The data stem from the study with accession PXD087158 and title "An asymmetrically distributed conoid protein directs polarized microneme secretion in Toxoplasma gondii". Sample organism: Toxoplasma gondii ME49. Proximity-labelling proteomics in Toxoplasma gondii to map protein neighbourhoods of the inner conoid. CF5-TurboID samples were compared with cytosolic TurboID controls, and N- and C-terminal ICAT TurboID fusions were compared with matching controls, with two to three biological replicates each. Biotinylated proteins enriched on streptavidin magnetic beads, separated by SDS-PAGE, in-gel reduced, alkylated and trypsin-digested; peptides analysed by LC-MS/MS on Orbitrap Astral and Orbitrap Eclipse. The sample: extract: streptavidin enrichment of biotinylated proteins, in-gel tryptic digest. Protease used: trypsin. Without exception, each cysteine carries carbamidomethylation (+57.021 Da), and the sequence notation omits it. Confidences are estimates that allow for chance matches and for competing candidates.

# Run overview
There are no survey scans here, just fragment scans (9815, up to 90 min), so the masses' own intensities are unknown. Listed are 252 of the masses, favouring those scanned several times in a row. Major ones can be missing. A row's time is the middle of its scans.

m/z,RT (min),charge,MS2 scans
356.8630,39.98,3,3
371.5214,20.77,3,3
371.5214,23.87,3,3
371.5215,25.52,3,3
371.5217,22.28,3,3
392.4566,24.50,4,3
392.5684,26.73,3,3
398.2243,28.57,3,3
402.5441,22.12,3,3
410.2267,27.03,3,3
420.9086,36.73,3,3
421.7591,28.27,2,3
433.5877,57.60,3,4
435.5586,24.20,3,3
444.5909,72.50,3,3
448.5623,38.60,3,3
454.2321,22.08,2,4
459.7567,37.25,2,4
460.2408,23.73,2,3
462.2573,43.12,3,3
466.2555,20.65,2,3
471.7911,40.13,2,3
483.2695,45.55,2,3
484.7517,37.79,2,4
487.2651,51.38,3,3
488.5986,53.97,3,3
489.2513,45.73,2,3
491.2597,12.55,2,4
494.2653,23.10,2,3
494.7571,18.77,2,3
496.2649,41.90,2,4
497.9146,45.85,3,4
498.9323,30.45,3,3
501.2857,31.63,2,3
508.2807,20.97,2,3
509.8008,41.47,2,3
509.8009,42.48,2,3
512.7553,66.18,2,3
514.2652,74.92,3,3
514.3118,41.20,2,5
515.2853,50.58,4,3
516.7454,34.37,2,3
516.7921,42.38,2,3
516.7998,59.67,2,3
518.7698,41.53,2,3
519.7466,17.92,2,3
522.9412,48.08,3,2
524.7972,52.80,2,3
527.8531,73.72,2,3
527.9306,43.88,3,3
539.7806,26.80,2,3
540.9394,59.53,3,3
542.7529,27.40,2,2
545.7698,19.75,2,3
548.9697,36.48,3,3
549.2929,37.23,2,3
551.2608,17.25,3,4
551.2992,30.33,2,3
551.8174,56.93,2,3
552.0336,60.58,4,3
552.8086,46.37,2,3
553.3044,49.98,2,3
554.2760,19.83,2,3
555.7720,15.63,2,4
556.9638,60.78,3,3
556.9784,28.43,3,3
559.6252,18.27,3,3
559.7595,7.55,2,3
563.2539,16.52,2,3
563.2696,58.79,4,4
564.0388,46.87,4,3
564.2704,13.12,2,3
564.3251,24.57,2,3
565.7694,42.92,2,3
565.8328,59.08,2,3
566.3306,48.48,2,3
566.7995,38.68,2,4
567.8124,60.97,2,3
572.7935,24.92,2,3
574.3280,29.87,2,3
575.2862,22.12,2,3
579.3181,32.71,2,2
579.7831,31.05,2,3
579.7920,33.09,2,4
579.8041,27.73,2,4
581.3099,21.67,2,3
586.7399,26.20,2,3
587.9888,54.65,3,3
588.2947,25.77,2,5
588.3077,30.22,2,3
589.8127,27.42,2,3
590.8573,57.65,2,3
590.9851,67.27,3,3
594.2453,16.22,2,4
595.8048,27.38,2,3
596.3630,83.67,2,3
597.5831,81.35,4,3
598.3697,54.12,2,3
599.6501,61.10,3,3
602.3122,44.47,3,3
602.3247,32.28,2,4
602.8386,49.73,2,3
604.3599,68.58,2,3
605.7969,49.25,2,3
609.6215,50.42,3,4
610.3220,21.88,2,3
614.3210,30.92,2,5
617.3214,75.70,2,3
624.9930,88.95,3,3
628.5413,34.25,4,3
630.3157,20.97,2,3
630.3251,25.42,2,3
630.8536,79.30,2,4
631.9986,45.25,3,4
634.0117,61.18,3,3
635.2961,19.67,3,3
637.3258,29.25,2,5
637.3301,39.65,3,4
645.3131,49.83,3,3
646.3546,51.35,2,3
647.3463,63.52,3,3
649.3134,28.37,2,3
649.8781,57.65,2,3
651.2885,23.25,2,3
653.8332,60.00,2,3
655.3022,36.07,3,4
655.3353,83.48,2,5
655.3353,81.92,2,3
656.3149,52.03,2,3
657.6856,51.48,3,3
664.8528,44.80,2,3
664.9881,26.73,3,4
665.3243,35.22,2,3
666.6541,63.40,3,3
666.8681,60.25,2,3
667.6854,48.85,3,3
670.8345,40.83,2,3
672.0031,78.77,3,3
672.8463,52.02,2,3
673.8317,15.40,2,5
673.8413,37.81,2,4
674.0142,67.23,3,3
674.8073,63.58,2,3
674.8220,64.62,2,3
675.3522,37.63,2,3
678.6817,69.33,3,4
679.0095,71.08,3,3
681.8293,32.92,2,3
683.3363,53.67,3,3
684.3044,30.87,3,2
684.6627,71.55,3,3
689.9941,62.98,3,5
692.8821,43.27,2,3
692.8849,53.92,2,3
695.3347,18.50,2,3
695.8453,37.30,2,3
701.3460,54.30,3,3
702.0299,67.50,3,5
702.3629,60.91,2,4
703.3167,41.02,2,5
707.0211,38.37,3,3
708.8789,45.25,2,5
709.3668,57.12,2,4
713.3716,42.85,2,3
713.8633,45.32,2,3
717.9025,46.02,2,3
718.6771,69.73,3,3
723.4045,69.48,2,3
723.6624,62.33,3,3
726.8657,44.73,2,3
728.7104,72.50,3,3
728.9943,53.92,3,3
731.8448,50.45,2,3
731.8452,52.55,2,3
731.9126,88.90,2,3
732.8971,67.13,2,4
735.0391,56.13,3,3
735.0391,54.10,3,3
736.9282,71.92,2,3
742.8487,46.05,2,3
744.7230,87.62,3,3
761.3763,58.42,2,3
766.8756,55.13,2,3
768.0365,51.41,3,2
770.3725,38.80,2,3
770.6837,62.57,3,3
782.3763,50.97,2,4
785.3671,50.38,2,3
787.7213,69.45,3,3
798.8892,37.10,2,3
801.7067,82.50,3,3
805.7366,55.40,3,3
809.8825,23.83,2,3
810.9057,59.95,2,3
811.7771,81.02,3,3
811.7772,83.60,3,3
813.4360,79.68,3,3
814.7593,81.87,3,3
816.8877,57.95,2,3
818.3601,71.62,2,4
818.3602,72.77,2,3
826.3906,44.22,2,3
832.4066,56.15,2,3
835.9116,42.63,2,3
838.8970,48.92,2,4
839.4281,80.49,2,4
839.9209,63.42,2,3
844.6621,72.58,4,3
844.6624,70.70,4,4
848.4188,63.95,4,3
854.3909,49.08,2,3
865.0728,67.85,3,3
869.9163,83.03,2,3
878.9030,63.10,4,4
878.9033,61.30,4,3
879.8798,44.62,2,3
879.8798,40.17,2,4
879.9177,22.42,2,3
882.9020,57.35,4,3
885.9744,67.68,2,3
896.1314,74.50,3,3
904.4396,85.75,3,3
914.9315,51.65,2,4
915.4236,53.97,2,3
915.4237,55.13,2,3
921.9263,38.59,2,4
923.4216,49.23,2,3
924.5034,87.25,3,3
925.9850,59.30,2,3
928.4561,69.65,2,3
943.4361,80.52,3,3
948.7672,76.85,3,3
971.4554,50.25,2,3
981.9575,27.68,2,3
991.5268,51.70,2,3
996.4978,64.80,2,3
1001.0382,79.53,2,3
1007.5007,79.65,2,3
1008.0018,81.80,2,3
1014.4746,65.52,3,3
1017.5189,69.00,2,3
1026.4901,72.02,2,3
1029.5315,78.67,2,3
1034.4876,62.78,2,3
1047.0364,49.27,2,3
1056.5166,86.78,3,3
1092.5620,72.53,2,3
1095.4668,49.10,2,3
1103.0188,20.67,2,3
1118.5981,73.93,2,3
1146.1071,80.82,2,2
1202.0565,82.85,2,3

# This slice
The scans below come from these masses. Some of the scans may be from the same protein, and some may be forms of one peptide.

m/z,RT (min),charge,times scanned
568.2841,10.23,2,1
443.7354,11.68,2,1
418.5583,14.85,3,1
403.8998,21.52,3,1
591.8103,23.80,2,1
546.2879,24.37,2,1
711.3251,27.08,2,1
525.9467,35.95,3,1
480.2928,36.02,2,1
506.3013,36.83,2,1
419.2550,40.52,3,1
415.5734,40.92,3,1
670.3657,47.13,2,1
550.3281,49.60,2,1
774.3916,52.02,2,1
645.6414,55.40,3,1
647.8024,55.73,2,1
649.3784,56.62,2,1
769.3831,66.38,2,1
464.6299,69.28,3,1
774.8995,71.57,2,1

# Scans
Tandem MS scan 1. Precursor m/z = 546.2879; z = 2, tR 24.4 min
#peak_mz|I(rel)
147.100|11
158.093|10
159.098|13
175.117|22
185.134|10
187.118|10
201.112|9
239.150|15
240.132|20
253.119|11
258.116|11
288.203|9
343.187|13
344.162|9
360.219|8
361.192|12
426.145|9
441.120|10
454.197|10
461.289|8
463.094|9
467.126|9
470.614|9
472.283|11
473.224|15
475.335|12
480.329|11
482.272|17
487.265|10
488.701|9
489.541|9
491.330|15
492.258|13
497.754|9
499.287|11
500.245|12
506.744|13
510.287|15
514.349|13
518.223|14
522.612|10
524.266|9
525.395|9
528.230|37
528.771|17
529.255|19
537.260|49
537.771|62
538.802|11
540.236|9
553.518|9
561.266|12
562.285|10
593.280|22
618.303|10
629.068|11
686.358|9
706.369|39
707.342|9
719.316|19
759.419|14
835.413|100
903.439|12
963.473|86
Annotation:
175.117: y1
361.192: y2
593.280: y4
706.369: y5
835.413: y6
963.473: y7
499.287: b4
158.093: y1-NH3
343.187: y2-H2O
239.150: b2-H2O
240.132: b2-NH3
537.771: parent-NH3^2+
Possible peptides:
- KQEITMWR - 99%
Protein: Vacuolar protein sorting-associated protein 26, putative (TGME49_263500, S8F892)

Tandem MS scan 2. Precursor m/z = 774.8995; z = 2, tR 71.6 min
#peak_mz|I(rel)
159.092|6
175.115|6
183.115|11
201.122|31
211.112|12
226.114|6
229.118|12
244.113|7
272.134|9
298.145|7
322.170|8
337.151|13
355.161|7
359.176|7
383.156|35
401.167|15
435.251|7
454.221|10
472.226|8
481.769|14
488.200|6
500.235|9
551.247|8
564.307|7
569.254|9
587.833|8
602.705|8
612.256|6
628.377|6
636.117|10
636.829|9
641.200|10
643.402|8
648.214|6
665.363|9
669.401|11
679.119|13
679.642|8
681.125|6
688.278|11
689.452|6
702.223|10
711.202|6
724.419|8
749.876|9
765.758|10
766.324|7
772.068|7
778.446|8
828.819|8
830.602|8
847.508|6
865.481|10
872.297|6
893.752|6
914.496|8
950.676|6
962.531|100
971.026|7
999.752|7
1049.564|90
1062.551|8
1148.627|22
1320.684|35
Annotation:
665.363: y5
778.446: y6
865.481: y7
962.531: y8
481.769: y8^2+
1049.564: y9
1148.627: y10
1320.684: y12
229.118: b2
401.167: b4
500.235: b5
383.156: b4-H2O
569.254: b6-H2O
201.122: a2
Possible peptides:
- EVGDVSPSLTELFR - 99%
Protein: Uncharacterized protein (TGME49_211340, A0A125YL95)

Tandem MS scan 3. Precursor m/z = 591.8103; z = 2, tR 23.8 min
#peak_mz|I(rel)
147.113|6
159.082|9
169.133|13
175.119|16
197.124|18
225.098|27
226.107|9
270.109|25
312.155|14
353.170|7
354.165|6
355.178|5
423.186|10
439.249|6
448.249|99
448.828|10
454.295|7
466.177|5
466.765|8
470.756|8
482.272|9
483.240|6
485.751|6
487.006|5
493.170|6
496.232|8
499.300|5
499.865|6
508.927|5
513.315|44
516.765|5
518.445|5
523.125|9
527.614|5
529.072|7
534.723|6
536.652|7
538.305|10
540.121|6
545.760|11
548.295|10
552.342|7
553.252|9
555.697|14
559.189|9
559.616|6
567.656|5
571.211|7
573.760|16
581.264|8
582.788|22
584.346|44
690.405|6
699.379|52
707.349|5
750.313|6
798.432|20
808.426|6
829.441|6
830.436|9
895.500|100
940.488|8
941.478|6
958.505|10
Annotation:
175.119: y1
513.315: y4
584.346: y5
699.379: y6
895.500: y8
448.249: y8^2+
439.249: y8-H2O^2+
270.109: b3-H2O
312.155: internal PVD
Possible peptides:
- ASEPVDAPIQR - 99%
Protein: Uncharacterized protein (TGME49_244470, S8GFE9)

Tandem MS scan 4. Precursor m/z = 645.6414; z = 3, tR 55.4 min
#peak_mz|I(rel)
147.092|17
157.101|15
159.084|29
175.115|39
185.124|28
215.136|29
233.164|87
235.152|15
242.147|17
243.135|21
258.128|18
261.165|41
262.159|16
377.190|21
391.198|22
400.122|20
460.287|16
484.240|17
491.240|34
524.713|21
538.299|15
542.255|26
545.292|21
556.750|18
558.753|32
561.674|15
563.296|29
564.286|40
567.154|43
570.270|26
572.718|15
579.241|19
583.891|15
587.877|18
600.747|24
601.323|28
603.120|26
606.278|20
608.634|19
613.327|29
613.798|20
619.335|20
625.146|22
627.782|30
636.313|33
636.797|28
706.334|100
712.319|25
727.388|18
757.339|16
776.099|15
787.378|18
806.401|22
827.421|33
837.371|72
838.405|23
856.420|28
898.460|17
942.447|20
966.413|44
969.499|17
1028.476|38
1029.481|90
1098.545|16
Annotation:
491.240: y4
706.334: y6
837.371: y7
966.413: y8
838.405: b11-NH3
Possible peptides:
- AANAGGVAVSGLEMSQNAMR at M+1 - 90%
Protein: glutamate dehydrogenase (NADP(+)) (TGME49_293180, A0A125YZM4)

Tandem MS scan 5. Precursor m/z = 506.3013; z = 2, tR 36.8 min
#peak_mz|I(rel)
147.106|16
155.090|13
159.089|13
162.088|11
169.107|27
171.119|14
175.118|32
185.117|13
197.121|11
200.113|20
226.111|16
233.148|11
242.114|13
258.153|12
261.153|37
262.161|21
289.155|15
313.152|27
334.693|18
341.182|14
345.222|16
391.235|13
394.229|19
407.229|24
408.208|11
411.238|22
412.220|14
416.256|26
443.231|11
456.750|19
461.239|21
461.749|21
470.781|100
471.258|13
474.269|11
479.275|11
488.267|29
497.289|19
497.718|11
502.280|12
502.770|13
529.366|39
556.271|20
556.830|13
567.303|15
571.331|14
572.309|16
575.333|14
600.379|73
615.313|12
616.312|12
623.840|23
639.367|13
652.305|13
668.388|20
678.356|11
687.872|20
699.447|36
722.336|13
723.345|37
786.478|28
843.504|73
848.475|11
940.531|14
Annotation:
175.118: y1
345.222: y3
416.256: y4
600.379: y6
699.447: y7
786.478: y8
843.504: y9
470.781: y10^2+
313.152: b4
412.220: b5
497.289: parent-H2O^2+
242.114: internal PGS
341.182: internal PGSV
Possible peptides:
- APGSVALALGR - 99%
Protein: Uncharacterized protein (TGME49_244470, S8GFE9)

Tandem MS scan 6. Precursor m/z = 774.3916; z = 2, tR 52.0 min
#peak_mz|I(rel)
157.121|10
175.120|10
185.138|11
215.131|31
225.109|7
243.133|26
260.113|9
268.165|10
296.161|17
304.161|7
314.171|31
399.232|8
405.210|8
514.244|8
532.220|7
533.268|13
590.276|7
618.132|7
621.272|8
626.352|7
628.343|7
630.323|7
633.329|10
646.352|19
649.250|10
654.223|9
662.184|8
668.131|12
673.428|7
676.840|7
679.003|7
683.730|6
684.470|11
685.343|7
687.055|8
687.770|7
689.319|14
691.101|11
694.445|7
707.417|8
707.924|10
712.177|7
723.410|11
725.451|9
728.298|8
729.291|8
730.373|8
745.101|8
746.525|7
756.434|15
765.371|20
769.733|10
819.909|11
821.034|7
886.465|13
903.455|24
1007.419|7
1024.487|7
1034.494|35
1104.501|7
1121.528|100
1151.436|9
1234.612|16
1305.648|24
Annotation:
175.120: y1
304.161: y2
405.210: y3
533.268: y4
646.352: y5
903.455: y7
1034.494: y8
1121.528: y9
1234.612: y10
1305.648: y11
243.133: b2
314.171: b3
628.343: y5-H2O
1104.501: y9-NH3
296.161: b3-H2O
Possible peptides:
- EIALSMQELQTER - 99%
Protein: Uncharacterized protein (TGME49_244470, S8GFE9)

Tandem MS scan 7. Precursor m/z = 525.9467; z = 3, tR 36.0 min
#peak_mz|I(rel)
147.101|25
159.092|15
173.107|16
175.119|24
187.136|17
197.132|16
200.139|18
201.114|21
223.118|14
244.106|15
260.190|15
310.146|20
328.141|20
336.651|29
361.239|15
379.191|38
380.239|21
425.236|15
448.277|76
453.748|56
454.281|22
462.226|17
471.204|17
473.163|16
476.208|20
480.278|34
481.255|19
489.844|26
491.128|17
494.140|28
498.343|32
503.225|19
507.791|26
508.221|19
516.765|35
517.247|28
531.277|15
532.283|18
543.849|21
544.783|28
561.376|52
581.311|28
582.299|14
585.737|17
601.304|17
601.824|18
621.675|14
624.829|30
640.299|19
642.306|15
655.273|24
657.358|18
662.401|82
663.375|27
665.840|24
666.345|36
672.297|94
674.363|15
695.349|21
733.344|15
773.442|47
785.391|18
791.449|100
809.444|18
Annotation:
361.239: y3
448.277: y4
662.401: y6
791.449: y7
200.139: b2
672.297: b6
336.651: b6^2+
785.391: b7
773.442: y7-H2O
655.273: b6-NH3
328.141: b6-NH3^2+
473.163: internal DQND
Possible peptides:
- AKDQNDLETLSTLK - 90%
Protein: Uncharacterized protein (TGME49_244470, S8GFE9)

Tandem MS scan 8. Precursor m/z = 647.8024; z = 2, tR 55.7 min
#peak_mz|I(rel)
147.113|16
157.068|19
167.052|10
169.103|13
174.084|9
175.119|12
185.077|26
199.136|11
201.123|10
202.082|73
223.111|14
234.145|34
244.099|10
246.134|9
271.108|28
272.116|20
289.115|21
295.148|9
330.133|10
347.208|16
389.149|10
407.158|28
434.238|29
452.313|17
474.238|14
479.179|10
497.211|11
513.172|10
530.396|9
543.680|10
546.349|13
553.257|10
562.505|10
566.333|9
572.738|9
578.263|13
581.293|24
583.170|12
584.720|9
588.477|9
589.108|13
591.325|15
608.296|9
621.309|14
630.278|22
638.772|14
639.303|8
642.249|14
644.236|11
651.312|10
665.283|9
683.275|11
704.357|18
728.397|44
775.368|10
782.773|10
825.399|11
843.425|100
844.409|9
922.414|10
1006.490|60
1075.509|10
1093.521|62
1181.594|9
Annotation:
147.113: y1
234.145: y2
728.397: y6
843.425: y7
1006.490: y8
1093.521: y9
202.082: b2
289.115: b3
1075.509: y9-H2O
201.123: internal SI
Possible peptides:
- SNSYDFFSISK - 99%
Protein: Vacuolar protein sorting-associated protein 26, putative (TGME49_263500, S8F892)

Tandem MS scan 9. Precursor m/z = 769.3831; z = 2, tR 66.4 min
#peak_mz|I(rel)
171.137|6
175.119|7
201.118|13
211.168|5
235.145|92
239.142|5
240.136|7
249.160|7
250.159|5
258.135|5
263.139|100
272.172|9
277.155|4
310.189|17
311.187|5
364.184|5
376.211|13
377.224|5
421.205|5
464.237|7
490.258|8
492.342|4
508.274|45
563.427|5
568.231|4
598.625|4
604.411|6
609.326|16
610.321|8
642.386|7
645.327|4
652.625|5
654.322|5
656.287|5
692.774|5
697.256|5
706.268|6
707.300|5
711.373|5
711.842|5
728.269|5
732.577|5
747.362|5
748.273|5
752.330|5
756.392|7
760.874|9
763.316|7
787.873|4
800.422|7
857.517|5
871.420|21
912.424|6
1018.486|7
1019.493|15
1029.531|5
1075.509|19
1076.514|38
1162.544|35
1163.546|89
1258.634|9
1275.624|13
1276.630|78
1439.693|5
Annotation:
508.274: y4
609.326: y5
756.392: y6
871.420: y7
1018.486: y8
1075.509: y9
1162.544: y10
1275.624: y11
263.139: b2
235.145: a2
760.874: parent-NH3^2+
249.160: internal YL-CO
277.155: internal YL
364.184: internal YLS
421.205: internal YLSG
Possible peptides:
- VYLSGFDFTPTYK - 99%
Protein: Vacuolar protein sorting-associated protein 26, putative (TGME49_263500, S8F892)

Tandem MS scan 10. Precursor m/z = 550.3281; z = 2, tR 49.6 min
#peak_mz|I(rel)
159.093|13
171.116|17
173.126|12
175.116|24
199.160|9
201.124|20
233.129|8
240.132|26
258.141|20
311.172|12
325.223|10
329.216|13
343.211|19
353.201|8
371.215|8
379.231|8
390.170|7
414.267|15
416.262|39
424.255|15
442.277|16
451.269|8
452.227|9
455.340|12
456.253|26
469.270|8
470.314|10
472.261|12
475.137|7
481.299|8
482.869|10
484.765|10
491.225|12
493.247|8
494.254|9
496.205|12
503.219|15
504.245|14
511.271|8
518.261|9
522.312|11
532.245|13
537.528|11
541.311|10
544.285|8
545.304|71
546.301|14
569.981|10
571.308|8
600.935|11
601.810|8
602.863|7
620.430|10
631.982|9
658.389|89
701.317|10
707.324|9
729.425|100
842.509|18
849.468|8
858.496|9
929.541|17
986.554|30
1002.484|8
Annotation:
175.116: y1
416.262: y4
545.304: y5
658.389: y6
729.425: y7
842.509: y8
929.541: y9
986.554: y10
258.141: b3
240.132: b3-H2O
424.255: b5-H2O
201.124: internal SL
Possible peptides:
- LGSLAIEGALR - 99%
Protein: Acetyl-CoA acetyltransferase (TGME49_301120, A0A125YTZ3)

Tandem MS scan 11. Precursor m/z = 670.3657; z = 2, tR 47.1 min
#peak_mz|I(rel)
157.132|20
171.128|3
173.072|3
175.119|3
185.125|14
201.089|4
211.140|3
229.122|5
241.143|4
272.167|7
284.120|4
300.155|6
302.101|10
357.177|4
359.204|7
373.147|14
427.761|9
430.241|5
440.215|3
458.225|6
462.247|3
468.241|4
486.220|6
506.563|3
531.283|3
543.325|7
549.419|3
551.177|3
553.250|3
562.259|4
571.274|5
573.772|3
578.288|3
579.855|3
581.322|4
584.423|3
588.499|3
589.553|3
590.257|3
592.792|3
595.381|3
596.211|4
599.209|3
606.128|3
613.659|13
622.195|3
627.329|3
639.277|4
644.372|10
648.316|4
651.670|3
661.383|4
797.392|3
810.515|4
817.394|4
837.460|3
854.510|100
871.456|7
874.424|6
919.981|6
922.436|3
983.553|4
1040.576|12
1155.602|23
Annotation:
175.119: y1
359.204: y3
430.241: y4
543.325: y5
644.372: y6
854.510: y8
427.761: y8^2+
983.553: y9
1040.576: y10
1155.602: y11
300.155: b3
357.177: b4
486.220: b5
157.132: a2
458.225: a5
Possible peptides:
- ALDGEPLTLASPR - 99%
Protein: Uncharacterized protein (TGME49_244470, S8GFE9)

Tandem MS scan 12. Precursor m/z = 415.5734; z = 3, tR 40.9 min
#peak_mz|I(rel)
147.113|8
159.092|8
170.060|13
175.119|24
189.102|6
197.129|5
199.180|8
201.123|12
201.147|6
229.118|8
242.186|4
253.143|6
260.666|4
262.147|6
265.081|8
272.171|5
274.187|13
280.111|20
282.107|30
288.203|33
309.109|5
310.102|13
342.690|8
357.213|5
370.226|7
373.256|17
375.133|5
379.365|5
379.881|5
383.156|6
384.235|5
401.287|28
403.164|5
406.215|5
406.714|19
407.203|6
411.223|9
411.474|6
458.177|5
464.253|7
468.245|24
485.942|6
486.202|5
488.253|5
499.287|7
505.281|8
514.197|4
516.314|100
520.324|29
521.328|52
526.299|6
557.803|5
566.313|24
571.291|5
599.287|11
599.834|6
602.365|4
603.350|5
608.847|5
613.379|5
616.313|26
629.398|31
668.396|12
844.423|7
Annotation:
175.119: y1
288.203: y2
401.287: y3
201.147: y3^2+
516.314: y4
629.398: y5
566.313: y9^2+
242.186: b2
357.213: b3
488.253: b4
616.313: b5
844.423: b7
499.287: y4-NH3
370.226: y6-H2O^2+
557.803: y9-NH3^2+
599.287: b5-NH3
201.123: internal ID-CO
229.118: internal ID
375.133: internal DMQ
Possible peptides:
- IKDMQIDIIR - 99%
Protein: Vacuolar protein sorting-associated protein 26, putative (TGME49_263500, S8F892)

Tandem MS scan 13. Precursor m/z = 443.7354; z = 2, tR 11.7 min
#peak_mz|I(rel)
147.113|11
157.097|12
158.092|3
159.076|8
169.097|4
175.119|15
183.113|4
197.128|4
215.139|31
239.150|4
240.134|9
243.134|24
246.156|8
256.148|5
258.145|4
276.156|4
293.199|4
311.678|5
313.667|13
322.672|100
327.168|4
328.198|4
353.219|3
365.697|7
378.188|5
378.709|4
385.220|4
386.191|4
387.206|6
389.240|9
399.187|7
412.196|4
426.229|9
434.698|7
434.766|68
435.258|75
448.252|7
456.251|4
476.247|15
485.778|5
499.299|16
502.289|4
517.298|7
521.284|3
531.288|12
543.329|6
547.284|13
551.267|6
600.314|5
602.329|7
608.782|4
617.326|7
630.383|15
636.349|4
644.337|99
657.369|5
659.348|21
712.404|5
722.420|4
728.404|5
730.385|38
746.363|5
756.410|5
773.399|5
Annotation:
175.119: y1
246.156: y2
476.247: y4
547.284: y5
644.337: y6
322.672: y6^2+
243.134: b2
158.092: y1-NH3
313.667: y6-H2O^2+
378.188: y7-H2O^2+
215.139: a2
399.187: internal EPAT
Possible peptides:
- LEPATEAR - 98%
Protein: Uncharacterized protein (TGME49_244470, S8GFE9)

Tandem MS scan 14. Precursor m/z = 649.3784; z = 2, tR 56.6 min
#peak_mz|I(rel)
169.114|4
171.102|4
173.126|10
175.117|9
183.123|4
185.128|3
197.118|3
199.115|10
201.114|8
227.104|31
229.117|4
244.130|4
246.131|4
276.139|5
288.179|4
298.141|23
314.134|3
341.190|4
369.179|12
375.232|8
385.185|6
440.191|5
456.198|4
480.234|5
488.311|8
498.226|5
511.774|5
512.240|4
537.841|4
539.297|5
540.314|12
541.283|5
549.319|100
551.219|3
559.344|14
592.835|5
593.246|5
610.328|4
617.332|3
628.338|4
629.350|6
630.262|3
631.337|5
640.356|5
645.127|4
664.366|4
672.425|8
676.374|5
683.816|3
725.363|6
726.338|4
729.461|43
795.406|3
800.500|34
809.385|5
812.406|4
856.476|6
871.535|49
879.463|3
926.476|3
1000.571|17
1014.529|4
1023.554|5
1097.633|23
Annotation:
175.117: y1
375.232: y3
488.311: y4
729.461: y7
800.500: y8
871.535: y9
1000.571: y10
1097.633: y11
549.319: y11^2+
592.835: y12^2+
540.314: y11-H2O^2+
173.126: a2
185.128: internal LA
227.104: internal PE
298.141: internal PEA
314.134: internal SPE
369.179: internal PEAA
Possible peptides:
- LSPEAAGLALSIR - 99%
Protein: Uncharacterized protein (TGME49_244470, S8GFE9)

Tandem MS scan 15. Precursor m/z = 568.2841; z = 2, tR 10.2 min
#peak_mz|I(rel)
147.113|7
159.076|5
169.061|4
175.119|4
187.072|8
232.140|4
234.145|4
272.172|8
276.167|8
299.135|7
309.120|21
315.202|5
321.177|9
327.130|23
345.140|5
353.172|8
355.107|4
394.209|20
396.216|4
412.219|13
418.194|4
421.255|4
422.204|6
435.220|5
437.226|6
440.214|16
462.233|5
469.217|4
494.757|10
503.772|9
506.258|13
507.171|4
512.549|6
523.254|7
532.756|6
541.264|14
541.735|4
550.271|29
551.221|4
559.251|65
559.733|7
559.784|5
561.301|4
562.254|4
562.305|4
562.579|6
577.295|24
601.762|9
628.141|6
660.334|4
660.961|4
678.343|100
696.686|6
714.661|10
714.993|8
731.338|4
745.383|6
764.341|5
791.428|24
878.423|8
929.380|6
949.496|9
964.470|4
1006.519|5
Annotation:
147.113: y1
234.145: y2
321.177: y3
435.220: y4
506.258: y5
577.295: y6
678.343: y7
791.428: y8
396.216: y8^2+
949.496: y10
1006.519: y11
187.072: b2
345.140: b4
418.194: y4-NH3
660.334: y7-H2O
494.757: y11-H2O^2+
169.061: b2-H2O
327.130: b4-H2O
440.214: b5-H2O
541.264: b6-H2O
159.076: a2
Possible peptides:
- EGGTITAANSSK - 99%
Protein: Acetyl-CoA acetyltransferase (TGME49_301120, A0A125YTZ3)

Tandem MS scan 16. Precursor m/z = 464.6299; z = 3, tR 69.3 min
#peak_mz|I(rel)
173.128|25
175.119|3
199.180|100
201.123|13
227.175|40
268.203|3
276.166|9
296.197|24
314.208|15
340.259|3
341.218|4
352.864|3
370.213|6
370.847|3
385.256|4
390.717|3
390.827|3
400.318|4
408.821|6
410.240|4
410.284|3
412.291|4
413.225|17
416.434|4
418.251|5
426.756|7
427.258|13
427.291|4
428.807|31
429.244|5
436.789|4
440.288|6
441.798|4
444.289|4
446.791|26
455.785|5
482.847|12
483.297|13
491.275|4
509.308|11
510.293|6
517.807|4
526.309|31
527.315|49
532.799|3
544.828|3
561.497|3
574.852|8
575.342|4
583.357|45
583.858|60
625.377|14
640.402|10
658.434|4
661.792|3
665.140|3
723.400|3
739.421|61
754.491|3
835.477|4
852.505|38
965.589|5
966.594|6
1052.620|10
Annotation:
175.119: y1
276.166: y2
413.225: y3
526.309: y4
625.377: y5
739.421: y6
370.213: y6^2+
852.505: y7
426.756: y7^2+
965.589: y8
483.297: y8^2+
1052.620: y9
583.357: y10^2+
227.175: b2
340.259: b3
427.291: b4
835.477: y7-NH3
517.807: y9-H2O^2+
199.180: a2
173.128: internal LS-CO
201.123: internal LS
296.197: internal ILS-H2O
314.208: internal ILS
341.218: internal LIN
440.288: internal LINV
583.858: y10^2+ isotope
Possible peptides:
- IILSLINVLHTR - 99%
Protein: Acetyl-CoA acetyltransferase (TGME49_301120, A0A125YTZ3)

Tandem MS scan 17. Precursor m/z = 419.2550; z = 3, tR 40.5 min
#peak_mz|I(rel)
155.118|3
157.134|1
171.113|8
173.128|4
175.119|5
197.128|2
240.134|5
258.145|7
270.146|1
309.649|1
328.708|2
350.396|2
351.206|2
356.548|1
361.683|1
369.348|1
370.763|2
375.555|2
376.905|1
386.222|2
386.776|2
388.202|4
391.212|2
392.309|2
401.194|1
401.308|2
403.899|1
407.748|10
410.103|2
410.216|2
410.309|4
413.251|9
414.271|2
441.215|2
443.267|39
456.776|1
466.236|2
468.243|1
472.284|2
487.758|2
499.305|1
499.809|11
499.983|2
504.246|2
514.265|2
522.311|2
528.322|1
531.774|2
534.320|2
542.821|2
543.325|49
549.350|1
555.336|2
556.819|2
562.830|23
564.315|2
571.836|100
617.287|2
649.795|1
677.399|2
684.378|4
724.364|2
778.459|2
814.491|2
Relative to scan 10, this peptide measures about 156.10 Da heavier. Shared peaks include scan 10's b3 and y1. Shifted by that mass: scan 10's y6 to 814.491 (y7 here).
Annotation:
175.119: y1
351.206: y6^2+
814.491: y7
407.748: y7^2+
443.267: y8^2+
499.809: y9^2+
543.325: y10^2+
571.836: y11^2+
171.113: b2
258.145: b3
555.336: y5-NH3
684.378: y6-NH3
534.320: y10-H2O^2+
562.830: y11-H2O^2+
240.134: b3-H2O
413.251: parent-H2O^3+
Possible peptides:
- LGSLAIEGALRR - 99%
Protein: Acetyl-CoA acetyltransferase (TGME49_301120, A0A125YTZ3)

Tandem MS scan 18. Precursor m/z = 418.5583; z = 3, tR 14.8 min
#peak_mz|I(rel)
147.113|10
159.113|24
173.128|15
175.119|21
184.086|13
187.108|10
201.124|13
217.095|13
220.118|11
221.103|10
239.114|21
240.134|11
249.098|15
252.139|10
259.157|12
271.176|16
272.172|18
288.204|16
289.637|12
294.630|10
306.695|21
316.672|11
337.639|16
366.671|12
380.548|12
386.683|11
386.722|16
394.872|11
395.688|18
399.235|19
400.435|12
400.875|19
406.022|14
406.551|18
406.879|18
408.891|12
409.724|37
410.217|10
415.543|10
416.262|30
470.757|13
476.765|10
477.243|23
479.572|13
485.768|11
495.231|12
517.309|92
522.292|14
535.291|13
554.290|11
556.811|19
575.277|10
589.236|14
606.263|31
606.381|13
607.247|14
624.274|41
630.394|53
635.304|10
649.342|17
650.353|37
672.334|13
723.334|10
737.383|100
Annotation:
175.119: y1
288.204: y2
416.262: y3
517.309: y4
259.157: y4^2+
630.394: y5
495.231: b4
624.274: b5
271.176: y2-NH3
399.235: y3-NH3
306.695: y5-H2O^2+
485.768: y8-H2O^2+
249.098: b2-NH3
239.114: b4-H2O^2+
606.263: b5-H2O
607.247: b5-NH3
Possible peptides:
- QHQTELTQIR - 99%
Protein: Uncharacterized protein (TGME49_244470, S8GFE9)

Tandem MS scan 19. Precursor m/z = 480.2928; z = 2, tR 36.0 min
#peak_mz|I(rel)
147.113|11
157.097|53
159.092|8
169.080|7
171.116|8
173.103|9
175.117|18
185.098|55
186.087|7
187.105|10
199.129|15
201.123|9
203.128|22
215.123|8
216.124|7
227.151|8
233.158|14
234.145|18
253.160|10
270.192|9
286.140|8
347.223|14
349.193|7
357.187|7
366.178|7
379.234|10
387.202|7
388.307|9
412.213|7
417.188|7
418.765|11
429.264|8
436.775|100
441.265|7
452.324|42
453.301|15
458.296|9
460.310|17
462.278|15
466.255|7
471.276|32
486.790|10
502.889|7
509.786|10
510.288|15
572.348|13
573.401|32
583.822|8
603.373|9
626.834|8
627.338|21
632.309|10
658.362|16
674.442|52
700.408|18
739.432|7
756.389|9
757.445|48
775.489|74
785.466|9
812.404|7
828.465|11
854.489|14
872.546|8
Annotation:
147.113: y1
234.145: y2
347.223: y3
460.310: y4
573.401: y5
674.442: y6
775.489: y7
872.546: y8
436.775: y8^2+
286.140: b3
157.097: a2
Possible peptides:
- SPTTLLLSK - 99%
Protein: Uncharacterized protein (TGME49_244470, S8GFE9)

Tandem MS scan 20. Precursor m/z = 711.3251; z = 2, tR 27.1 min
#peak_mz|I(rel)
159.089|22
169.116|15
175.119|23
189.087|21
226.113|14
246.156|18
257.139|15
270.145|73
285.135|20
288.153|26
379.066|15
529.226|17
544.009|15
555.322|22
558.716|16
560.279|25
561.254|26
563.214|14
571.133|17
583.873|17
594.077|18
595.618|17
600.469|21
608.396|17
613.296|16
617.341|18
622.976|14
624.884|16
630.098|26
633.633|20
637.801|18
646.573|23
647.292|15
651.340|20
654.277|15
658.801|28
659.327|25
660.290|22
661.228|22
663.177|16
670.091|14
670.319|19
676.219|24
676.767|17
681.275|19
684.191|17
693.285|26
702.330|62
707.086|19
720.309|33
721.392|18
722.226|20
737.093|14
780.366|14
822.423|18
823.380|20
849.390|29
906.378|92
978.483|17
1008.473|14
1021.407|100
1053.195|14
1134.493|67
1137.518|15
Annotation:
175.119: y1
720.309: y6
906.378: y8
1021.407: y9
1134.493: y10
189.087: b2
288.153: b3
702.330: b7
270.145: b3-H2O
Possible peptides:
- TSVLDGEADETER - 99%
Protein: Uncharacterized protein (TGME49_211340, A0A125YL95)

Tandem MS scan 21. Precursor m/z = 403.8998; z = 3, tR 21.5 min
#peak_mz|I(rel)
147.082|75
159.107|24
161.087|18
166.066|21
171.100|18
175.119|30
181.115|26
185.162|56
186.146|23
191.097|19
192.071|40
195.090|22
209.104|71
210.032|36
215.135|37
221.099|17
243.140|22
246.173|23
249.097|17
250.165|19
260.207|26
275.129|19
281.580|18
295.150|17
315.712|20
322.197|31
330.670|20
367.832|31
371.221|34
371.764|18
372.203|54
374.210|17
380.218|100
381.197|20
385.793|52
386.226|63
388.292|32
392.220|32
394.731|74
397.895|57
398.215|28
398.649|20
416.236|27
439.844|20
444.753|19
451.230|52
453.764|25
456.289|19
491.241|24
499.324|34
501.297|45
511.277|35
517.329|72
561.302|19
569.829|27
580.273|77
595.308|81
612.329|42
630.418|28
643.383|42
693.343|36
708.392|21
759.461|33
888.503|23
Annotation:
388.292: y3
517.329: y4
630.418: y5
315.712: y5^2+
759.461: y6
888.503: y7
444.753: y7^2+
501.297: y8^2+
569.829: y9^2+
380.218: y9^3+
209.104: b2
451.230: b4
580.273: b5
499.324: y4-H2O
250.165: y4-H2O^2+
397.895: parent-H2O^3+
Possible peptides:
- AHLEEIEKLK - 99%
Protein: Uncharacterized protein (TGME49_244470, S8GFE9)

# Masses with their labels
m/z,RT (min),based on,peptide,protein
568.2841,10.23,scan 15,EGGTITAANSSK,Acetyl-CoA acetyltransferase (A0A125YTZ3)
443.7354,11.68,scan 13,LEPATEAR,Uncharacterized protein (S8GFE9)
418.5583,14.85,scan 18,QHQTELTQIR,Uncharacterized protein (S8GFE9)
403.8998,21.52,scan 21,AHLEEIEKLK,Uncharacterized protein (S8GFE9)
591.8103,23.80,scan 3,ASEPVDAPIQR,Uncharacterized protein (S8GFE9)
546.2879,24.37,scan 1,KQEITMWR,"Vacuolar protein sorting-associated protein 26, putative (S8F892)"
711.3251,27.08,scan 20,TSVLDGEADETER,Uncharacterized protein (A0A125YL95)
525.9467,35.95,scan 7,AKDQNDLETLSTLK,Uncharacterized protein (S8GFE9)
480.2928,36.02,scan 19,SPTTLLLSK,Uncharacterized protein (S8GFE9)
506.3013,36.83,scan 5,APGSVALALGR,Uncharacterized protein (S8GFE9)
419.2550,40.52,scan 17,LGSLAIEGALRR,Acetyl-CoA acetyltransferase (A0A125YTZ3)
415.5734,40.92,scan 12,IKDMQIDIIR,"Vacuolar protein sorting-associated protein 26, putative (S8F892)"
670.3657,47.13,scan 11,ALDGEPLTLASPR,Uncharacterized protein (S8GFE9)
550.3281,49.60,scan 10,LGSLAIEGALR,Acetyl-CoA acetyltransferase (A0A125YTZ3)
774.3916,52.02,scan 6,EIALSMQELQTER,Uncharacterized protein (S8GFE9)
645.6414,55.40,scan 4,AANAGGVAVSGLEMSQNAMR at M+1,glutamate dehydrogenase (NADP(+)) (A0A125YZM4)
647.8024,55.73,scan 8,SNSYDFFSISK,"Vacuolar protein sorting-associated protein 26, putative (S8F892)"
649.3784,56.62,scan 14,LSPEAAGLALSIR,Uncharacterized protein (S8GFE9)
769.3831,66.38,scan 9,VYLSGFDFTPTYK,"Vacuolar protein sorting-associated protein 26, putative (S8F892)"
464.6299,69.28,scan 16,IILSLINVLHTR,Acetyl-CoA acetyltransferase (A0A125YTZ3)
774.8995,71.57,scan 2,EVGDVSPSLTELFR,Uncharacterized protein (A0A125YL95)

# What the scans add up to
- Scans 1, 8, 9 and 12: 4 peptides of Vacuolar protein sorting-associated protein 26, putative (TGME49_263500, S8F892). These scans cover residues 150-160, 272-281, 318-330 and 357-364 of its 368 residues.
- Scans 2 and 20: 2 peptides of Uncharacterized protein (TGME49_211340, A0A125YL95). These scans cover residues 913-925 and 1091-1104 of its 2239 residues.
- Scans 3, 5, 6, 7, 11, 13, 14, 18, 19 and 21: 10 peptides of Uncharacterized protein (TGME49_244470, S8GFE9). These scans cover residues 963-975, 980-988, 1591-1600, 1763-1772, 1785-1797, 1978-1991, 2263-2270, 2285-2297, 2313-2323 and 2577-2587 of its 2595 residues.
- Scans 10, 15, 16 and 17: 4 peptides of Acetyl-CoA acetyltransferase (TGME49_301120, A0A125YTZ3). These scans cover residues 48-59, 260-271 and 378-389 of its 413 residues.